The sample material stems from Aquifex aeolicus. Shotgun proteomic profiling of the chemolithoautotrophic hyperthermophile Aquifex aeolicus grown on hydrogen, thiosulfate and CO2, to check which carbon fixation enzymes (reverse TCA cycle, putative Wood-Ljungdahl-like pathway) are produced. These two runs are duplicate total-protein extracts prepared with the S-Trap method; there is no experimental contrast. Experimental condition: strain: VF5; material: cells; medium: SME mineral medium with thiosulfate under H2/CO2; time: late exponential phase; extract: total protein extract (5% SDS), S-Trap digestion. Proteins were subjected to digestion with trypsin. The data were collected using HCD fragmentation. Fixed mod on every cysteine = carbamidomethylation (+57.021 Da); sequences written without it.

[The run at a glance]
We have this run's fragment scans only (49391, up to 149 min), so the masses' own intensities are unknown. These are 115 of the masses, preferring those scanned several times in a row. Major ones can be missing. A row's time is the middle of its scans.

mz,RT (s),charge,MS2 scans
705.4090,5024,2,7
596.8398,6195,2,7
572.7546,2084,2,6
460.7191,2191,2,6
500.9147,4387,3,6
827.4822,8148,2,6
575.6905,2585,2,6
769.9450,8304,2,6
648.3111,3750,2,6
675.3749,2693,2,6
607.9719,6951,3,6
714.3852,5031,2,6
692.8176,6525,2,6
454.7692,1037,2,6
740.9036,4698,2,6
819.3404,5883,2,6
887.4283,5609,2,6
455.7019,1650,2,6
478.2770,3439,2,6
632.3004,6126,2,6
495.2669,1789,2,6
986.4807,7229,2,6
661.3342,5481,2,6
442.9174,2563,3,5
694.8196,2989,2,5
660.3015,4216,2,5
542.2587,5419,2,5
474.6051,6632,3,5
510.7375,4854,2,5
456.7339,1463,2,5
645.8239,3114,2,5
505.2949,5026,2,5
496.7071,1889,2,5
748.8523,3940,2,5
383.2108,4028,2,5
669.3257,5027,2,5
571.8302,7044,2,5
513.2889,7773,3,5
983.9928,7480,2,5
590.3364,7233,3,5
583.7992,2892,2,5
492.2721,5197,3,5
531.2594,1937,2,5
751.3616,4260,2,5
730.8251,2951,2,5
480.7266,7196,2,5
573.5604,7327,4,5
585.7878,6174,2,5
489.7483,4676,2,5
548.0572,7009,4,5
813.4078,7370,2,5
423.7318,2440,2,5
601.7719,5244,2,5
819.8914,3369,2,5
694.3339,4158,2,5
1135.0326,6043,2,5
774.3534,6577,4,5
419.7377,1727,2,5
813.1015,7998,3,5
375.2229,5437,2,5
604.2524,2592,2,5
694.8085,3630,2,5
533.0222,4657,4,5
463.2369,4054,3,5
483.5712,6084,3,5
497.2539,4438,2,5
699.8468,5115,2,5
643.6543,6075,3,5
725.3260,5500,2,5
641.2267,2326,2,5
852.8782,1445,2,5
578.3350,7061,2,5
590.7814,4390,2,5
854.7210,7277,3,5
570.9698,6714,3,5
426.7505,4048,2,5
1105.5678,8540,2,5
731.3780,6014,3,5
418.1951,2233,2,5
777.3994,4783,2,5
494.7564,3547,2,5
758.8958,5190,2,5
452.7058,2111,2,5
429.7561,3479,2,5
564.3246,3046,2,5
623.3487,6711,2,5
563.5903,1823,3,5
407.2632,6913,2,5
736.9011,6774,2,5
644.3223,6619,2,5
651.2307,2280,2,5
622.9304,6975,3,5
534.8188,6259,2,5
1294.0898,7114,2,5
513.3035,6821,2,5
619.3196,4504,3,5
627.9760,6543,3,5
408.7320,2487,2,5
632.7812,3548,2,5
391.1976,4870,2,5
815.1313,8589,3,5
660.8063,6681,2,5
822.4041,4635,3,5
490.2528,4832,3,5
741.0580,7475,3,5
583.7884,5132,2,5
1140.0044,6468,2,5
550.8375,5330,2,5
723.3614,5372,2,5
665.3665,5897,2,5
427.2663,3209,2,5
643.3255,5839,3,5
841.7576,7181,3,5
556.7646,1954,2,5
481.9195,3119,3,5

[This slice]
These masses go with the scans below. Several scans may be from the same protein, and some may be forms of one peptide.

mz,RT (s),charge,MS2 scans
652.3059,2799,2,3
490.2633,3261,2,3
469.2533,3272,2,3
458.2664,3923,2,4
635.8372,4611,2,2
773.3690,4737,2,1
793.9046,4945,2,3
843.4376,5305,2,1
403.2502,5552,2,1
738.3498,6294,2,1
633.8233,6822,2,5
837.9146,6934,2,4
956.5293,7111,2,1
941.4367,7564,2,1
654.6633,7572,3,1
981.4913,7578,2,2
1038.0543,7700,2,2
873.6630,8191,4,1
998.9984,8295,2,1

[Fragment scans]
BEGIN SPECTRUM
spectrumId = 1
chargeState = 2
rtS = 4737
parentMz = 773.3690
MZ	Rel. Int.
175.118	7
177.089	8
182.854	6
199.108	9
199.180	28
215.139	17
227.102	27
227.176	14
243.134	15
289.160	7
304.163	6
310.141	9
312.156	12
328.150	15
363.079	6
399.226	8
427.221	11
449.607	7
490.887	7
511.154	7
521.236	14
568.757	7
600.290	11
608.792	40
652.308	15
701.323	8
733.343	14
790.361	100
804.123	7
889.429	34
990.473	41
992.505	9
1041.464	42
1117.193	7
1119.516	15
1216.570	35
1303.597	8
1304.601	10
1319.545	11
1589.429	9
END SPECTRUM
Peaks accounted for: y1 +R = 175.12, y2 +N = 289.16, y6 = 733.34, y7 +G = 790.36, y8 +V = 889.43, y9 +T = 990.47, y10 +E = 1119.52, y11 +P = 1216.57, y11(2+) = 608.79, y12 +S = 1303.60, y12(2+) = 652.31, b2 +EL = 243.13, b4 +SP = 427.22, b3-H2O = 312.16, a2 = 215.14, a4 = 399.23, PE-CO internal = 199.11, PE internal = 227.10, PET-H2O internal = 310.14, PET internal = 328.15, y12 isotope = 1304.60
Leading candidate: ELSPETVGGNCLNR
Chance of being right: 99%
Protein: Dihydrolipoyl dehydrogenase (lpdA, O66945)

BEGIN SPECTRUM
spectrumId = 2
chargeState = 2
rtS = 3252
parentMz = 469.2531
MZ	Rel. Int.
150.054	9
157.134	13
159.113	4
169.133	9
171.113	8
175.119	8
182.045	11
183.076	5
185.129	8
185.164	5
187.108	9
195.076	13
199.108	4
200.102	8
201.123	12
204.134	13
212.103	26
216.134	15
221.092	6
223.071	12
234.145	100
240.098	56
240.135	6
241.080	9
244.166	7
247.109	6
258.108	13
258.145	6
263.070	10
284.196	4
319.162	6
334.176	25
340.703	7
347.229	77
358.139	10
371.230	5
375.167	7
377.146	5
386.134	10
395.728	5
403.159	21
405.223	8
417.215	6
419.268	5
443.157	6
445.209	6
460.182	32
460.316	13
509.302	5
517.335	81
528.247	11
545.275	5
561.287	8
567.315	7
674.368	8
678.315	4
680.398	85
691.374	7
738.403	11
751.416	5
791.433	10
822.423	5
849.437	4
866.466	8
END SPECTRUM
Peaks accounted for: y2 +SK = 234.15, y3 +I = 347.23, y4 +I = 460.32, y5 +G = 517.34, y6 +Y = 680.40, y6(2+) = 340.70, b2 +EQ = 258.11, y2-H2O = 216.13, y7-NH3 = 791.43, y7-H2O(2+) = 395.73, b2-H2O = 240.10, b2-NH3 = 241.08, b3-H2O = 403.16, b4-H2O = 460.18, GI internal = 171.11, IS internal = 201.12, YG internal = 221.09, GII internal = 284.20, YGI internal = 334.18, GIIS internal = 371.23
Leading candidate: EQYGIISK
Chance of being right: 99%
Protein: Dihydrolipoyl dehydrogenase (lpdA, O66945)

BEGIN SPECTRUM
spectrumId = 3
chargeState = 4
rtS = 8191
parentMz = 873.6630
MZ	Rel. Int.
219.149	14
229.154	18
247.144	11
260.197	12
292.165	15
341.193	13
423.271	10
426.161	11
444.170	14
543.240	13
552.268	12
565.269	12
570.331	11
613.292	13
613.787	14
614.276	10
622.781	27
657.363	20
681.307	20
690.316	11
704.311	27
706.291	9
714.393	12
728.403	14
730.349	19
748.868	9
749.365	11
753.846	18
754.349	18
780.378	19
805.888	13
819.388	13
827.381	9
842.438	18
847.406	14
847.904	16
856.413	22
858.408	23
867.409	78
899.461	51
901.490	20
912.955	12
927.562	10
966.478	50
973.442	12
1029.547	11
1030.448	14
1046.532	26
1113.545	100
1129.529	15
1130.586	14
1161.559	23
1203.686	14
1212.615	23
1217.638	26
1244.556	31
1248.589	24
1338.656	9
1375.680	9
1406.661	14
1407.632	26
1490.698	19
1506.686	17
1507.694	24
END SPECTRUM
Peaks accounted for: y2 +LK = 260.20, y4 +FY = 570.33, y5 +S = 657.36, y6 +A = 728.40, y7 +N = 842.44, y8 +G = 899.46, y9 +F = 1046.53, y10 +D = 1161.56, y11 +S = 1248.59, y13 +GT = 1406.66, y14 +T = 1507.69, y14(2+) = 754.35, b2 +YK = 292.17, b10(2+) = 613.29, b11 +I = 1338.66, b13(2+) +SA = 748.87, b14(2+) +N = 805.89, b15(2+) +T = 856.41, b16(2+) +L = 912.96, b15-H2O(2+) = 847.41, b15-NH3(2+) = 847.90, b13(2+) isotope = 749.37
Leading candidate: YKN(deam)GKEEIFDISANTLCTGTSDFGNASFYLK
Chance of being right: 85%
Protein: Uncharacterized protein aq_796 (aq_796, O66984)

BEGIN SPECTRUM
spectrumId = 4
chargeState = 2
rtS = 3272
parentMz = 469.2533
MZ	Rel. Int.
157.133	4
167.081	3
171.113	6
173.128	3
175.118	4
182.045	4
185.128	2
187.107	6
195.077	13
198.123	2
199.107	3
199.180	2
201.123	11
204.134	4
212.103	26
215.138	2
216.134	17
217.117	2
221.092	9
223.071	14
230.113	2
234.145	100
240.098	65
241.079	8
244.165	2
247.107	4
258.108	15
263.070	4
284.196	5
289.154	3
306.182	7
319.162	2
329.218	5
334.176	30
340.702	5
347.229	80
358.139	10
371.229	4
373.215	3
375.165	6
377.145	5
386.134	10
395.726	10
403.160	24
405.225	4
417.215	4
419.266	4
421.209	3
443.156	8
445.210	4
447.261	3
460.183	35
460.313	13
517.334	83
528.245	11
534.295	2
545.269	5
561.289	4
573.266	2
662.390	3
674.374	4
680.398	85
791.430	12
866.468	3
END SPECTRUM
Same precursor as scan 2 and at about the same time. Shared peaks include that scan's b2, y2, y3, y4, y5, y6 and y6(2+).
Peaks accounted for: y2 +SK = 234.15, y3 +I = 347.23, y4 +I = 460.31, y5 +G = 517.33, y6 +Y = 680.40, y6(2+) = 340.70, b2 +EQ = 258.11, y2-H2O = 216.13, y2-NH3 = 217.12, y3-H2O = 329.22, y6-H2O = 662.39, y7-NH3 = 791.43, y7-H2O(2+) = 395.73, b2-H2O = 240.10, b2-NH3 = 241.08, b3-H2O = 403.16, b4-H2O = 460.18, b5-H2O = 573.27, a2 = 230.11, GI internal = 171.11, IS-CO internal = 173.13, IS internal = 201.12, YG internal = 221.09, GII internal = 284.20, YGI internal = 334.18, GIIS internal = 371.23, YGII internal = 447.26
Leading candidate: EQYGIISK
Chance of being right: 99%
Protein: Dihydrolipoyl dehydrogenase (lpdA, O66945)

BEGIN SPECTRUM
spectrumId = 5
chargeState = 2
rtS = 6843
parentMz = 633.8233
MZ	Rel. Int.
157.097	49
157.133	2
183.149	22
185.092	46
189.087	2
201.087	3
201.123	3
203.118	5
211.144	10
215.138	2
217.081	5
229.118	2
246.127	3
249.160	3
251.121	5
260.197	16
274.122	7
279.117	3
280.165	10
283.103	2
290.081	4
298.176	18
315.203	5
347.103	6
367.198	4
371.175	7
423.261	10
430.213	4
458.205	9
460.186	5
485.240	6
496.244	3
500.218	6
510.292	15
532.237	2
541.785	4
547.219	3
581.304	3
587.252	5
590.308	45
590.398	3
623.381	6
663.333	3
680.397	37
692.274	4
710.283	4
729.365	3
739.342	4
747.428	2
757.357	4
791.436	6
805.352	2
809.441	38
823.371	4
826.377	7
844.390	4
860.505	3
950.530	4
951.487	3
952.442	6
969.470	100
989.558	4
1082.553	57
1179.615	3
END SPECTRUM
Peaks accounted for: y2 +LK = 260.20, y3 +Y = 423.26, y4 +S = 510.29, y5 +L = 623.38, y6 +G = 680.40, y7 +E = 809.44, y8 +C = 969.47, y8(2+) = 485.24, y9 +L = 1082.55, y9(2+) = 541.79, y10 +P = 1179.62, y10(2+) = 590.31, b2 +SP = 185.09, b3 +L = 298.18, b4 +C = 458.21, b5 +E = 587.25, b7 +GL = 757.36, b8 +S = 844.39, y7-H2O = 791.44, y8-NH3 = 952.44, y10-H2O(2+) = 581.30, b3-H2O = 280.17, b7-H2O = 739.34, b8-H2O = 826.38, a2 = 157.10, a4 = 430.21, a7 = 729.37, PL-CO internal = 183.15, LS internal = 201.12, PL internal = 211.14, LC-CO internal = 246.13, LC internal = 274.12, CE internal = 290.08, CEG internal = 347.10, PLC internal = 371.18, LCEG internal = 460.19, PLCE internal = 500.22
Leading candidate: SPLCEGLSYLK
Chance of being right: 99%
Protein: Uncharacterized protein aq_796 (aq_796, O66984)

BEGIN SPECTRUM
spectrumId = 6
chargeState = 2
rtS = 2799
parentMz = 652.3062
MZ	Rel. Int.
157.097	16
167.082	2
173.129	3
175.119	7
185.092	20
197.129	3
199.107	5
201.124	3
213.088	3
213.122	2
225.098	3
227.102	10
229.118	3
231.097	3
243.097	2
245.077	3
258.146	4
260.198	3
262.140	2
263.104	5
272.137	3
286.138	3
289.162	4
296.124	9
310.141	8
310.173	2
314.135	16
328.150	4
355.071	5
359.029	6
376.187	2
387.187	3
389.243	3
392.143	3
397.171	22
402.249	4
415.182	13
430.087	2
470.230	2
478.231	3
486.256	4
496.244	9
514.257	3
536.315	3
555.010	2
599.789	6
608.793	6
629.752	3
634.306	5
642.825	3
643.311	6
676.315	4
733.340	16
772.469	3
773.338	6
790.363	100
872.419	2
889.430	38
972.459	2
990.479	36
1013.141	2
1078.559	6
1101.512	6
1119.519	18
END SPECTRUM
Compared with scan 1, this peptide measures about 242.13 Da lighter. Recurring here: scan 1's y1, y2, y6, y7, y8, y9, y10 and y11(2+). Shifted by that mass: scan 1's b4 to 185.09 (b2 here).
Peaks accounted for: y1 +R = 175.12, y2 +N = 289.16, y3 +L = 402.25, y5 +NC = 676.32, y6 +G = 733.34, y7 +G = 790.36, y8 +V = 889.43, y9 +T = 990.48, y10 +E = 1119.52, y11(2+) +P = 608.79, b2 +SP = 185.09, b3 +E = 314.14, b4 +T = 415.18, y2-NH3 = 272.14, y7-NH3 = 773.34, y9-H2O = 972.46, y10-H2O = 1101.51, y11-H2O(2+) = 599.79, b2-H2O = 167.08, b3-H2O = 296.12, b4-H2O = 397.17, b5-H2O = 496.24, a2 = 157.10, a3 = 286.14, a4 = 387.19, TV-CO internal = 173.13, PE-CO internal = 199.11, TV internal = 201.12, ET-H2O internal = 213.09, PE internal = 227.10, ET internal = 231.10, TVG internal = 258.15, PET-H2O internal = 310.14, PET internal = 328.15
Leading candidate: SPETVGGNCLNR
Chance of being right: 99%
Protein: Dihydrolipoyl dehydrogenase (lpdA, O66945)

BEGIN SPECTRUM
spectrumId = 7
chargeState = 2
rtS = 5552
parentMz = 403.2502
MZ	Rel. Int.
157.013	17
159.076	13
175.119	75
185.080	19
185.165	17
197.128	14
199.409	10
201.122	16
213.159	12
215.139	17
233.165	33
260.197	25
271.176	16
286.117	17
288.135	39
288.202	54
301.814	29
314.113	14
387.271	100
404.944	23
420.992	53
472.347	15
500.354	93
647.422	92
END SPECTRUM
Peaks accounted for: y1 +R = 175.12, y2 +L = 288.20, y3 +V = 387.27, y4 +L = 500.35, y5 +F = 647.42, b2 +GT = 159.08, y2-NH3 = 271.18, b3-H2O = 288.14, LV-CO internal = 185.17, LV internal = 213.16
Leading candidate: GTFLVLR
Chance of being right: 99%
Protein: Uncharacterized protein aq_2203 (aq_2203, O67944)

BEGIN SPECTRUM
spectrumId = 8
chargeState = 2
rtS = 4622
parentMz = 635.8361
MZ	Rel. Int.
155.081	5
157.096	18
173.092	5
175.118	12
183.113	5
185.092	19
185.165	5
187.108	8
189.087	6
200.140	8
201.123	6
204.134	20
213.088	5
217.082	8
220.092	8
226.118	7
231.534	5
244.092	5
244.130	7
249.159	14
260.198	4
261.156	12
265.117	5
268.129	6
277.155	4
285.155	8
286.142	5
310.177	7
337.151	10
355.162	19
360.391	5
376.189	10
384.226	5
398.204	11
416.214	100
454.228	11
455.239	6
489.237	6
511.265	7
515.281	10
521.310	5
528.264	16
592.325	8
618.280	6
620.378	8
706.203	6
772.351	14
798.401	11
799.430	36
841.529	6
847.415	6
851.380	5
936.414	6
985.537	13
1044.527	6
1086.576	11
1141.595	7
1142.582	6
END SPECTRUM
Peaks accounted for: y2 +GK = 204.13, y4 +PD = 416.21, y5 +V = 515.28, y8 +GNL = 799.43, y10 +SV = 985.54, y11 +T = 1086.58, y12(2+) +P = 592.33, b2 +SP = 185.09, b3 +T = 286.14, y2-NH3 = 187.11, y4-H2O = 398.20, b3-H2O = 268.13, b4-H2O = 355.16, b5-H2O = 454.23, a2 = 157.10, TS internal = 189.09, PD internal = 213.09, SVG-H2O internal = 226.12, SVG internal = 244.13, GNL internal = 285.16, VGNL internal = 384.23
Leading candidate: SPTSVGNLVPDGK
Chance of being right: 99%
Protein: Dihydrolipoyl dehydrogenase (lpdA, O66945)

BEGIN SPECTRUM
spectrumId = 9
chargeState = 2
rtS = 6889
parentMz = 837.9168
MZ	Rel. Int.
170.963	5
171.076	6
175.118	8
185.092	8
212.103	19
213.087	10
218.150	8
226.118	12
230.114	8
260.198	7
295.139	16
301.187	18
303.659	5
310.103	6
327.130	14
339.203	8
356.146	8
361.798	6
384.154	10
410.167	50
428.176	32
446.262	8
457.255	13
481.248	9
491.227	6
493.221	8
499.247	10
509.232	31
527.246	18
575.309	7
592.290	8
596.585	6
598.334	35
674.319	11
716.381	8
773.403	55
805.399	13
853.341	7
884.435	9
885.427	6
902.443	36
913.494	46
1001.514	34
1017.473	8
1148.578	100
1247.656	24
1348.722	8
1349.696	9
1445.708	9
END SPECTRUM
Peaks accounted for: y2 +LK = 260.20, y6 = 716.38, y7 +G = 773.40, y9 +VE = 1001.51, y10 +F = 1148.58, y11 +V = 1247.66, y12 +T = 1348.72, b2 +DP = 213.09, b3 +N = 327.13, b4 +T = 428.18, b5 +V = 527.25, b6 +F = 674.32, y8-H2O = 884.44, y8-NH3 = 885.43, y13-NH3 = 1445.71, b3-NH3 = 310.10, b4-H2O = 410.17, b5-H2O = 509.23, a2 = 185.09, a5 = 499.25, PN internal = 212.10, PEE internal = 356.15
Leading candidate: DPNTVFVEGPEETLK
Chance of being right: 99%
Protein: Dihydrolipoyl dehydrogenase (lpdA, O66945)

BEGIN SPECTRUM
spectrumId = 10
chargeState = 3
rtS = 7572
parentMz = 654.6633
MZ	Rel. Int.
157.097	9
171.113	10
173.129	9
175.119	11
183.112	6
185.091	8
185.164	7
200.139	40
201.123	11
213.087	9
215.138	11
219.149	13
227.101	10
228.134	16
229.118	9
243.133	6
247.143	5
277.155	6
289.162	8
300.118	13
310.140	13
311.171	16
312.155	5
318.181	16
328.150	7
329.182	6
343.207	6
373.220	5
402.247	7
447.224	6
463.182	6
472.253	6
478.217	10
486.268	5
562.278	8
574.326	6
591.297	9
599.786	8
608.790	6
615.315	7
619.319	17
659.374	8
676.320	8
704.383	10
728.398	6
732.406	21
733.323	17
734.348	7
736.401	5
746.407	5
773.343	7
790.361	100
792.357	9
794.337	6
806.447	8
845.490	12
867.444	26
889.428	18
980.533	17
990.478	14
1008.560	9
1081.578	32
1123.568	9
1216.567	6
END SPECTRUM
Compared with scan 1, this peptide measures about 416.24 Da heavier. The peaks in common include that scan's y1, y2, y7, y8, y9, y11 and y11(2+). Shifted by that mass: scan 1's b2 to 659.37 (b6 here).
Peaks accounted for: y1 +R = 175.12, y2 +N = 289.16, y3 +L = 402.25, y4 +C = 562.28, y5 +N = 676.32, y7 +GG = 790.36, y8 +V = 889.43, y9 +T = 990.48, y11 +PE = 1216.57, y11(2+) = 608.79, b2 +VA = 171.11, b3 +F = 318.18, b6 +VEL = 659.37, b7 +S = 746.41, y7-NH3 = 773.34, y11-H2O(2+) = 599.79, b7-H2O = 728.40, PET-H2O internal = 310.14, PET internal = 328.15, AFVE internal = 447.22
Leading candidate: VAFVELSPETVGGNCLNR
Chance of being right: 99%
Protein: Dihydrolipoyl dehydrogenase (lpdA, O66945)

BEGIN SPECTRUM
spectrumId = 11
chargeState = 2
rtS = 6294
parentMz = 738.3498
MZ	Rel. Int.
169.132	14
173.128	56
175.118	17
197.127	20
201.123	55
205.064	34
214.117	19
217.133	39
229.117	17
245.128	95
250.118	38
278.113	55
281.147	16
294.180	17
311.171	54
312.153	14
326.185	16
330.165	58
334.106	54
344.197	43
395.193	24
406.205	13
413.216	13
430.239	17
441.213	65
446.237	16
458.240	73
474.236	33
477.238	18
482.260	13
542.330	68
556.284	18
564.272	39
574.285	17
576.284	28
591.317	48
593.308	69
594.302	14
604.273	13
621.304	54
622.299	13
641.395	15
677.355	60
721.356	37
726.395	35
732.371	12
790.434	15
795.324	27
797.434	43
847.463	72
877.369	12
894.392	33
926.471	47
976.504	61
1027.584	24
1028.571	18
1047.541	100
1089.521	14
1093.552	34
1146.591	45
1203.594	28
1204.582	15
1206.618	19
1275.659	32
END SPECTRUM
Peaks accounted for: y1 +R = 175.12, y4 +YAF = 556.28, y6 +GL = 726.40, y7 +A = 797.43, y8 +E = 926.47, y9 +Y = 1089.52, y11 +GG = 1203.59
Leading candidate: GAGSGGYEAGLYAFR
Chance of being right: 90%
Protein: Dihydrolipoyl dehydrogenase (lpdA, O66945)

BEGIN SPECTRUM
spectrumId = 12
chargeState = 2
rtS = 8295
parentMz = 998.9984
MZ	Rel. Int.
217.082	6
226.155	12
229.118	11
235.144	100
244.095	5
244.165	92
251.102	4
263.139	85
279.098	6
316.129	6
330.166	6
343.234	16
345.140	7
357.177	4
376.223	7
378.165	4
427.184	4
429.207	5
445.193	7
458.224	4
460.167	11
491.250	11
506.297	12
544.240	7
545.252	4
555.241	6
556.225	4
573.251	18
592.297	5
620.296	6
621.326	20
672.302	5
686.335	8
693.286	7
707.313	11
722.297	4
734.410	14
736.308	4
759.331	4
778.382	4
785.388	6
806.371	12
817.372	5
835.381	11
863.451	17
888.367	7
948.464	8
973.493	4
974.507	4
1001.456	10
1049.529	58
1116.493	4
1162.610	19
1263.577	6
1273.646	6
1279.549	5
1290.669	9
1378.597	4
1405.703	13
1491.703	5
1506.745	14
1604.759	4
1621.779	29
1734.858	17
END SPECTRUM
Peaks accounted for: y2 +PK = 244.17, y3 +V = 343.23, y4 +Y = 506.30, y5 +D = 621.33, y6 +I = 734.41, y7 +E = 863.45, y8 +W = 1049.53, y9 +I = 1162.61, y10 +Q = 1290.67, y11 +D = 1405.70, y12 +T = 1506.75, y13 +D = 1621.78, y14 +I = 1734.86, b2 +YV = 263.14, b3 +I = 376.22, b4 +D = 491.25, b5 +T = 592.30, b7 +DQ = 835.38, b8 +I = 948.46, b10 +WE = 1263.58, b12 +ID = 1491.70, y2-H2O = 226.16, y10-NH3 = 1273.65, y13-NH3 = 1604.76, b7-H2O = 817.37, a2 = 235.14, DT internal = 217.08, ID internal = 229.12, DQ internal = 244.10, DY-CO internal = 251.10, DY internal = 279.10, WE internal = 316.13, IDT internal = 330.17, TDQ internal = 345.14, DQI internal = 357.18, DYV internal = 378.17, IDTD internal = 445.19, TDQI internal = 458.22, DTDQ internal = 460.17, WEID internal = 544.24
Leading candidate: YVIDTDQIWEIDYVPK
Chance of being right: 99%
Protein: Dihydrolipoyl dehydrogenase (lpdA, O66945)

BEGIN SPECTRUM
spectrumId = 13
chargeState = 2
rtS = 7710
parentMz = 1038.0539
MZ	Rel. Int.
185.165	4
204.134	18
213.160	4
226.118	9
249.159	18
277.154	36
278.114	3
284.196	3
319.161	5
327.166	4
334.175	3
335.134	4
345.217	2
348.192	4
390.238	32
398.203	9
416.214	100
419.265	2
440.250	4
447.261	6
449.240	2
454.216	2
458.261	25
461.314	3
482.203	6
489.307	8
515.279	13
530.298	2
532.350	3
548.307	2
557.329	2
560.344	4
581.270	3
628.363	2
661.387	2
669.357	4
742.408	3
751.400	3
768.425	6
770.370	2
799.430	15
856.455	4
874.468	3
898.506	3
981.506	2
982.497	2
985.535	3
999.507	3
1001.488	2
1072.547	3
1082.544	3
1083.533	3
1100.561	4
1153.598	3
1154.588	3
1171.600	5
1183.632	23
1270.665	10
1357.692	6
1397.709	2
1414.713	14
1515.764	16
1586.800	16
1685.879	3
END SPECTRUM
Compared with scan 8, this peptide measures about 804.44 Da heavier. Recurring here: scan 8's y2, y4, y5, y8 and y10.
Peaks accounted for: y2 +GK = 204.13, y3 +D = 319.16, y4 +P = 416.21, y5 +V = 515.28, y6 +L = 628.36, y7 +N = 742.41, y8 +G = 799.43, y9 +V = 898.51, y10 +S = 985.54, y12 +PT = 1183.63, y13 +S = 1270.67, y14 +S = 1357.69, y15 +G = 1414.71, y16 +T = 1515.76, y17 +A = 1586.80, y18 +V = 1685.88, b2 +YI = 277.15, b3 +L = 390.24, b4 +V = 489.31, b5 +A = 560.34, b6 +T = 661.39, y4-H2O = 398.20, b9-H2O = 874.47, a2 = 249.16, a4 = 461.31, a5 = 532.35, LV-CO internal = 185.17, LV internal = 213.16, LVA internal = 284.20
Leading candidate: YILVATGSSPTSVGNLVPDGK
Chance of being right: 99%
Protein: Dihydrolipoyl dehydrogenase (lpdA, O66945)

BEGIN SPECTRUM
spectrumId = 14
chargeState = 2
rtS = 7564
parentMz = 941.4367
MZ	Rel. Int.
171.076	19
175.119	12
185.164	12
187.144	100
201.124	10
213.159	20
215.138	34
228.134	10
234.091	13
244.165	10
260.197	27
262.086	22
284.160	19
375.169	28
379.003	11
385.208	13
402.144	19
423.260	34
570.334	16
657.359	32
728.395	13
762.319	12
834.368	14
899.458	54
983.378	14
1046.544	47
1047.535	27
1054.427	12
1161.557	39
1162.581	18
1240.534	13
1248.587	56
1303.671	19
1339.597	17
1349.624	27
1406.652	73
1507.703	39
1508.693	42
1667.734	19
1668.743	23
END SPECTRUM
Compared with scan 3, the neutral mass is about 1609.76 Da lighter. Recurring here: that scan's y4, y5, y6, y8, y10, y11, y13 and y14.
Peaks accounted for: y2 +LK = 260.20, y3 +Y = 423.26, y4 +F = 570.33, y5 +S = 657.36, y6 +A = 728.40, y8 +GN = 899.46, y10 +DF = 1161.56, y11 +S = 1248.59, y12 +T = 1349.62, y13 +G = 1406.65, y14 +T = 1507.70, y15 +C = 1667.73, y15(2+) = 834.37, b2 +TL = 215.14, b3 +C = 375.17, a2 = 187.14, CT-CO internal = 234.09, CT internal = 262.09, y14 isotope = 1508.69, y15 isotope = 1668.74
Leading candidate: TLCTGTSDFGNASFYLK
Chance of being right: 99%
Protein: Uncharacterized protein aq_796 (aq_796, O66984)

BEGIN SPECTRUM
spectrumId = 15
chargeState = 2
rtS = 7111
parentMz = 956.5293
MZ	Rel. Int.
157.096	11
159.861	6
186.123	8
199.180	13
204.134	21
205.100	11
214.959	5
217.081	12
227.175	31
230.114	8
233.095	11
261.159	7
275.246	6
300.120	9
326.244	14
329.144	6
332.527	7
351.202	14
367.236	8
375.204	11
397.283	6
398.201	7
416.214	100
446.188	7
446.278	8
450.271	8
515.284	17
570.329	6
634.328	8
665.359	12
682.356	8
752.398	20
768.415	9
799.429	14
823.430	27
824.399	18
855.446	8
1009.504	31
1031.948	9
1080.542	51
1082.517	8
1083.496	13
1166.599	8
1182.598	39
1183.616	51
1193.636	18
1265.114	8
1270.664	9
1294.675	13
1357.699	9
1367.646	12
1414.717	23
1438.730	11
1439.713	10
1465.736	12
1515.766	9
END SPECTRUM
Relative to scan 13, this peptide measures about 163.05 Da lighter. The peaks in common include that scan's y2, y4, y5, y8, y13, y14, y15 and y16.
Peaks accounted for: y2 +GK = 204.13, y4 +PD = 416.21, y5 +V = 515.28, y8 +GNL = 799.43, y13 = 1270.66, y14 +S = 1357.70, y15 +G = 1414.72, y16 +T = 1515.77, b2 +IL = 227.18, b3 +V = 326.24, b4 +A = 397.28, y2-H2O = 186.12, y4-H2O = 398.20, y12-NH3 = 1166.60, a2 = 199.18, ATG internal = 230.11, GSSP internal = 329.14
Leading candidate: ILVATGSSPTSVGNLVPDGK
Chance of being right: 90%
Protein: Dihydrolipoyl dehydrogenase (lpdA, O66945)

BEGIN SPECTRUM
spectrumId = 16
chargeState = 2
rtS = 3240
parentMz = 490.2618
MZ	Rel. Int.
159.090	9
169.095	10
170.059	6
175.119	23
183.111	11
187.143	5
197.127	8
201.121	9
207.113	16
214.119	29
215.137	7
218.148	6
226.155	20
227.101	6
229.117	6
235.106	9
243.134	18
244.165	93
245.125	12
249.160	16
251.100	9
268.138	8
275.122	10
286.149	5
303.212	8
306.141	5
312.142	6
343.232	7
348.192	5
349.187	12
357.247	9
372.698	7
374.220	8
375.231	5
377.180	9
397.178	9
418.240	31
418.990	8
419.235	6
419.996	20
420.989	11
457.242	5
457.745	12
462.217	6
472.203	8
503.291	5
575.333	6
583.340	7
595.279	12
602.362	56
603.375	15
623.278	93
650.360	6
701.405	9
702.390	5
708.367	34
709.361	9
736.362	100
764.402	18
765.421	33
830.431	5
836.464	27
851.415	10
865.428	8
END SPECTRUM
Peaks accounted for: y2 +PK = 244.17, y3 +L = 357.25, y5 +PE = 583.34, b2 +(pyro)-QR = 268.14, b3 +E = 397.18, b5 +PE = 623.28, b5(2+) = 312.14, b6 +L = 736.36, y2-H2O = 226.16, a5 = 595.28, a6 = 708.37
Leading candidate: (pyro)-QREPELPK
Chance of being right: 75%
Protein: Curli production assembly/transport component CsgG (aq_1148, O67219), if the peptide is right

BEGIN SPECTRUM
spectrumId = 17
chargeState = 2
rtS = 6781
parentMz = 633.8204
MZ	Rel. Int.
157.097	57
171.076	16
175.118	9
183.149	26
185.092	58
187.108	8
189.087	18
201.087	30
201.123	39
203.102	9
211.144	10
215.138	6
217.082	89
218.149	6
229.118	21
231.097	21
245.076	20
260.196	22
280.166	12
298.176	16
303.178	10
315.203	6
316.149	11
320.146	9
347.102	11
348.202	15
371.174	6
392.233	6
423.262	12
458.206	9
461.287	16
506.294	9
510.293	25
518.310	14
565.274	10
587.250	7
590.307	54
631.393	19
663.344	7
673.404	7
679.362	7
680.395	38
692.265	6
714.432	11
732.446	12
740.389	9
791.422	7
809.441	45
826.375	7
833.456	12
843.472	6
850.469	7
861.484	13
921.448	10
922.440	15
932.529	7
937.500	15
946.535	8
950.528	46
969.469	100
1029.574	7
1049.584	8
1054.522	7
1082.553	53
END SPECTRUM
Same precursor as scan 5. The peaks in common include that scan's y2, y3, y4, y6, y7, y8, y9 and y10(2+).
Peaks accounted for: y2 +LK = 260.20, y3 +Y = 423.26, y4 +S = 510.29, y6 +GL = 680.40, y7 +E = 809.44, y8 +C = 969.47, y9 +L = 1082.55, y10(2+) +P = 590.31, b2 +SP = 185.09, b3 +L = 298.18, b4 +C = 458.21, b5 +E = 587.25, y7-H2O = 791.42, b3-H2O = 280.17, b8-H2O = 826.38, a2 = 157.10, PL-CO internal = 183.15, LS internal = 201.12, PL internal = 211.14, CEG internal = 347.10, PLC internal = 371.17
Leading candidate: SPLCEGLSYLK
Chance of being right: 99%
Protein: Uncharacterized protein aq_796 (aq_796, O66984)

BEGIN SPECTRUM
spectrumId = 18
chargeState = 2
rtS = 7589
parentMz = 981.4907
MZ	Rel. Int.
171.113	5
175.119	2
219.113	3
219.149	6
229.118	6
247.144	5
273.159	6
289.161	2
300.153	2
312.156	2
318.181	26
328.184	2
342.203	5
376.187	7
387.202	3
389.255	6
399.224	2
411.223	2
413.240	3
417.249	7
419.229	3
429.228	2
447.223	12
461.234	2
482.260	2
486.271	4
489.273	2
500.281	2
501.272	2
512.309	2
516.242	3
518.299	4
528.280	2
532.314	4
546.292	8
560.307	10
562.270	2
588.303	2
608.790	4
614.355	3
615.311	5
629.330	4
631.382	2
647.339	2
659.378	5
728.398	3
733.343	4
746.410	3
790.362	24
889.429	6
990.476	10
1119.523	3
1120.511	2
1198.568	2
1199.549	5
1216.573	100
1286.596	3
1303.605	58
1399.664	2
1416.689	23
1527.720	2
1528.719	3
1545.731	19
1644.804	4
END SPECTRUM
The same neutral mass as scan 10, in a different charge state and at about the same time. Shared peaks include scan 10's b7, y1, y2, y7, y8, y9, y11 and y11(2+).
Peaks accounted for: y1 +R = 175.12, y2 +N = 289.16, y6 = 733.34, y7 +G = 790.36, y8 +V = 889.43, y9 +T = 990.48, y10 +E = 1119.52, y11 +P = 1216.57, y11(2+) = 608.79, y12 +S = 1303.61, y13 +L = 1416.69, y14 +E = 1545.73, y15 +V = 1644.80, b2 +VA = 171.11, b3 +F = 318.18, b4 +V = 417.25, b5 +E = 546.29, b6 +L = 659.38, b7 +S = 746.41, y11-H2O = 1198.57, y11-NH3 = 1199.55, y13-NH3 = 1399.66, y14-H2O = 1527.72, b5-H2O = 528.28, b7-H2O = 728.40, a4 = 389.26, a5 = 518.30, a6 = 631.38, AF internal = 219.11, FV-CO internal = 219.15, VE internal = 229.12, FV internal = 247.14, VEL internal = 342.20, FVE internal = 376.19, AFVE internal = 447.22, FVEL internal = 489.27, y14-H2O isotope = 1528.72
Leading candidate: VAFVELSPETVGGNCLNR
Chance of being right: 99%
Protein: Dihydrolipoyl dehydrogenase (lpdA, O66945)

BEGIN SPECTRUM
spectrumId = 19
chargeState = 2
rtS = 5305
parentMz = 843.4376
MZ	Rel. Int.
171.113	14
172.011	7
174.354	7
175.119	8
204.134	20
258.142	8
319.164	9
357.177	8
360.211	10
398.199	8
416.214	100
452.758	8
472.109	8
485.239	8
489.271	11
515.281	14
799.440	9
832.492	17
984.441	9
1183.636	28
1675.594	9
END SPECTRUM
Relative to scan 15, this peptide measures about 226.18 Da lighter. The peaks in common include that scan's y2, y5 and y8.
Peaks accounted for: y2 +GK = 204.13, y3 +D = 319.16, y5 +VP = 515.28, y8 +GNL = 799.44, y12 = 1183.64, b2 +VA = 171.11, b5 +TGS = 416.21, b5-H2O = 398.20, b6-H2O = 485.24
Leading candidate: VATGSSPTSVGNLVPDGK
Chance of being right: 90%
Protein: Dihydrolipoyl dehydrogenase (lpdA, O66945)

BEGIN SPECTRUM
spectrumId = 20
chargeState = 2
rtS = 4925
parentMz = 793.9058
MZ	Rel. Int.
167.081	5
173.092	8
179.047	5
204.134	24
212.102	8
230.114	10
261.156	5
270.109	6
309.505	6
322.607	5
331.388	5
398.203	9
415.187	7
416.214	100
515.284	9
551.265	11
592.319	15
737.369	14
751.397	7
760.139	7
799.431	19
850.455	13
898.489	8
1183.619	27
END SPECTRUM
Compared with scan 19, this peptide measures about 99.06 Da lighter. The peaks in common include scan 19's y2, y5, y8 and y12.
Peaks accounted for: y2 +GK = 204.13, y4 +PD = 416.21, y5 +V = 515.28, y8 +GNL = 799.43, y9 +V = 898.49, y12 +PTS = 1183.62, y12(2+) = 592.32, b2 +AT = 173.09, b3 +G = 230.11, y4-H2O = 398.20, b3-H2O = 212.10, PDG internal = 270.11
Leading candidate: ATGSSPTSVGNLVPDGK
Chance of being right: 99%
Protein: Dihydrolipoyl dehydrogenase (lpdA, O66945)

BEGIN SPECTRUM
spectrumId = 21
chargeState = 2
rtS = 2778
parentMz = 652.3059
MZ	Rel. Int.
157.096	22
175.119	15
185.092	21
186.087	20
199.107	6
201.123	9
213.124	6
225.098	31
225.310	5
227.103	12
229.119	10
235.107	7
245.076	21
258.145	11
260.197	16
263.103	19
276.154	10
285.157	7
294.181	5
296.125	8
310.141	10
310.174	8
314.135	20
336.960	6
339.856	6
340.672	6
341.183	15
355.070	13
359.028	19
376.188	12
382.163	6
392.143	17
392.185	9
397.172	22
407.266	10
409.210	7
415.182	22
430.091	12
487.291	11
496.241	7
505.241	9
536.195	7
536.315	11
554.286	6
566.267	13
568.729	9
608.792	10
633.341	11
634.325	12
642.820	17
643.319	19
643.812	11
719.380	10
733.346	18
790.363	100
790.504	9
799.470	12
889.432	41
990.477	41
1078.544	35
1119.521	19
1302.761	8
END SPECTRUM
The same precursor as scan 6 and at about the same time. Recurring here: that scan's b4, y1, y6, y7, y8, y9, y10 and y11(2+).
Peaks accounted for: y1 +R = 175.12, y6 = 733.35, y7 +G = 790.36, y8 +V = 889.43, y9 +T = 990.48, y10 +E = 1119.52, y11(2+) +P = 608.79, b2 +SP = 185.09, b3 +E = 314.14, b4 +T = 415.18, b3-H2O = 296.13, b4-H2O = 397.17, b5-H2O = 496.24, a2 = 157.10, TVG internal = 258.15
Leading candidate: SPETVGGNCLNR
Chance of being right: 99%
Protein: Dihydrolipoyl dehydrogenase (lpdA, O66945)

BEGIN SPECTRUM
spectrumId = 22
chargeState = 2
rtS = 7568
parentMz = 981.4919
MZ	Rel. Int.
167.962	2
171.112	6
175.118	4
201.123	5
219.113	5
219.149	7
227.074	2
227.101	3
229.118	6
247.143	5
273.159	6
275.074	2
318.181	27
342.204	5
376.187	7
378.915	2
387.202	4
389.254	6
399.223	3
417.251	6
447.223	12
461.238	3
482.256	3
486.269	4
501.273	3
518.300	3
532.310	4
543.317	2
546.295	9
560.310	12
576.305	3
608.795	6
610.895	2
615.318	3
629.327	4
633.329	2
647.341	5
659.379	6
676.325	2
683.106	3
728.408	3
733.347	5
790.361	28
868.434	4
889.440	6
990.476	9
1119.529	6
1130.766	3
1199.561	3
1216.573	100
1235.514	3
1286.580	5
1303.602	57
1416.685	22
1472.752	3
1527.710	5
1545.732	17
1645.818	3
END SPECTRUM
Same neutral mass as scan 10, in a different charge state and at about the same time. Shared peaks include that scan's b6, y1, y5, y7, y8, y9, y11 and y11(2+).
Peaks accounted for: y1 +R = 175.12, y5 = 676.33, y6 +G = 733.35, y7 +G = 790.36, y8 +V = 889.44, y9 +T = 990.48, y10 +E = 1119.53, y11 +P = 1216.57, y11(2+) = 608.80, y12 +S = 1303.60, y13 +L = 1416.69, y14 +E = 1545.73, b2 +VA = 171.11, b3 +F = 318.18, b4 +V = 417.25, b5 +E = 546.30, b6 +L = 659.38, y11-NH3 = 1199.56, y12-NH3 = 1286.58, y14-H2O = 1527.71, b7-H2O = 728.41, a4 = 389.25, a5 = 518.30, LS internal = 201.12, AF internal = 219.11, FV-CO internal = 219.15, PE internal = 227.10, VE internal = 229.12, FV internal = 247.14, VEL internal = 342.20, FVE internal = 376.19, AFVE internal = 447.22
Leading candidate: VAFVELSPETVGGNCLNR
Chance of being right: 99%
Protein: Dihydrolipoyl dehydrogenase (lpdA, O66945)

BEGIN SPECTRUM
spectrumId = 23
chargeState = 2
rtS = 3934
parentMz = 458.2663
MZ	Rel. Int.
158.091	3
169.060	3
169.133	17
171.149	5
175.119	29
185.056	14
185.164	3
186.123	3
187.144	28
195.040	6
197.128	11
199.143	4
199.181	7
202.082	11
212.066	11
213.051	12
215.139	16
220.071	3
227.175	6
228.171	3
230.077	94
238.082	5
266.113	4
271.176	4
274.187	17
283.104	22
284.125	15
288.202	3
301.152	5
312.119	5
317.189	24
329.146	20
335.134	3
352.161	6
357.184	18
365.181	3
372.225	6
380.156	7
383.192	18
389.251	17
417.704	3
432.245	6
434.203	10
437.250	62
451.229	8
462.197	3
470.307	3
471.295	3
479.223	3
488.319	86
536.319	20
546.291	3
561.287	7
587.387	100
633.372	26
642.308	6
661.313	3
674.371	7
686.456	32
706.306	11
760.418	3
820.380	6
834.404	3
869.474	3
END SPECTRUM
Peaks accounted for: y1 +R = 175.12, y2 +I = 288.20, y3 +T = 389.25, y4 +V = 488.32, y5 +V = 587.39, y6 +V = 686.46, b2 +DN = 230.08, b3 +V = 329.15, y1-NH3 = 158.09, y2-NH3 = 271.18, y3-NH3 = 372.23, y4-H2O = 470.31, y4-NH3 = 471.30, b2-H2O = 212.07, b2-NH3 = 213.05, b3-NH3 = 312.12, a2 = 202.08, a3 = 301.15, VV-CO internal = 171.15, TI-CO internal = 187.14, TI-H2O internal = 197.13, VV internal = 199.14, TI internal = 215.14
Leading candidate: DNVVVTIR
Chance of being right: 99%
Protein: Dihydrolipoyl dehydrogenase (lpdA, O66945)

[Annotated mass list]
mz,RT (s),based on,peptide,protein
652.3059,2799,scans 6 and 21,SPETVGGNCLNR,lpdA
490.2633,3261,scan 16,(pyro)-QREPELPK (uncertain),"Curli production assembly/transport component CsgG (O67219), if the peptide is right"
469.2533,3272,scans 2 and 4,EQYGIISK,lpdA
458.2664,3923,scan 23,DNVVVTIR,lpdA
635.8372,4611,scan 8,SPTSVGNLVPDGK,lpdA
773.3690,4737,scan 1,ELSPETVGGNCLNR,lpdA
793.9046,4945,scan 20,ATGSSPTSVGNLVPDGK,lpdA
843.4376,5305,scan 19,VATGSSPTSVGNLVPDGK,lpdA
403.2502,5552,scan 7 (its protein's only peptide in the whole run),GTFLVLR,aq_2203 (rests on one peptide)
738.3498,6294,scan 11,GAGSGGYEAGLYAFR,lpdA
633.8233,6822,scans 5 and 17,SPLCEGLSYLK,aq_796
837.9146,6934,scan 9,DPNTVFVEGPEETLK,lpdA
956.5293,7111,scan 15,ILVATGSSPTSVGNLVPDGK,lpdA
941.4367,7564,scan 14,TLCTGTSDFGNASFYLK,aq_796
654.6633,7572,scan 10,VAFVELSPETVGGNCLNR,lpdA
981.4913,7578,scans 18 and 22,VAFVELSPETVGGNCLNR,lpdA
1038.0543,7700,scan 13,YILVATGSSPTSVGNLVPDGK,lpdA
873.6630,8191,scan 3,YKN(deam)GKEEIFDISANTLCTGTSDFGNASFYLK,aq_796
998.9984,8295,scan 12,YVIDTDQIWEIDYVPK,lpdA

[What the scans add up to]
- Scans 1, 2, 4, 6, 8, 9, 10, 11, 12, 13, 15, 18, 19, 20, 21, 22 and 23: 13 peptides of Dihydrolipoyl dehydrogenase (lpdA, O66945). These scans cover residues 9-23, 28-45, 67-74, 88-95, 118-132 and 135-171 of its 465 residues.
- Scans 3, 5, 14 and 17: 3 peptides of Uncharacterized protein aq_796 (aq_796, O66984). These scans cover residues 46-56 and 90-120 of its 132 residues.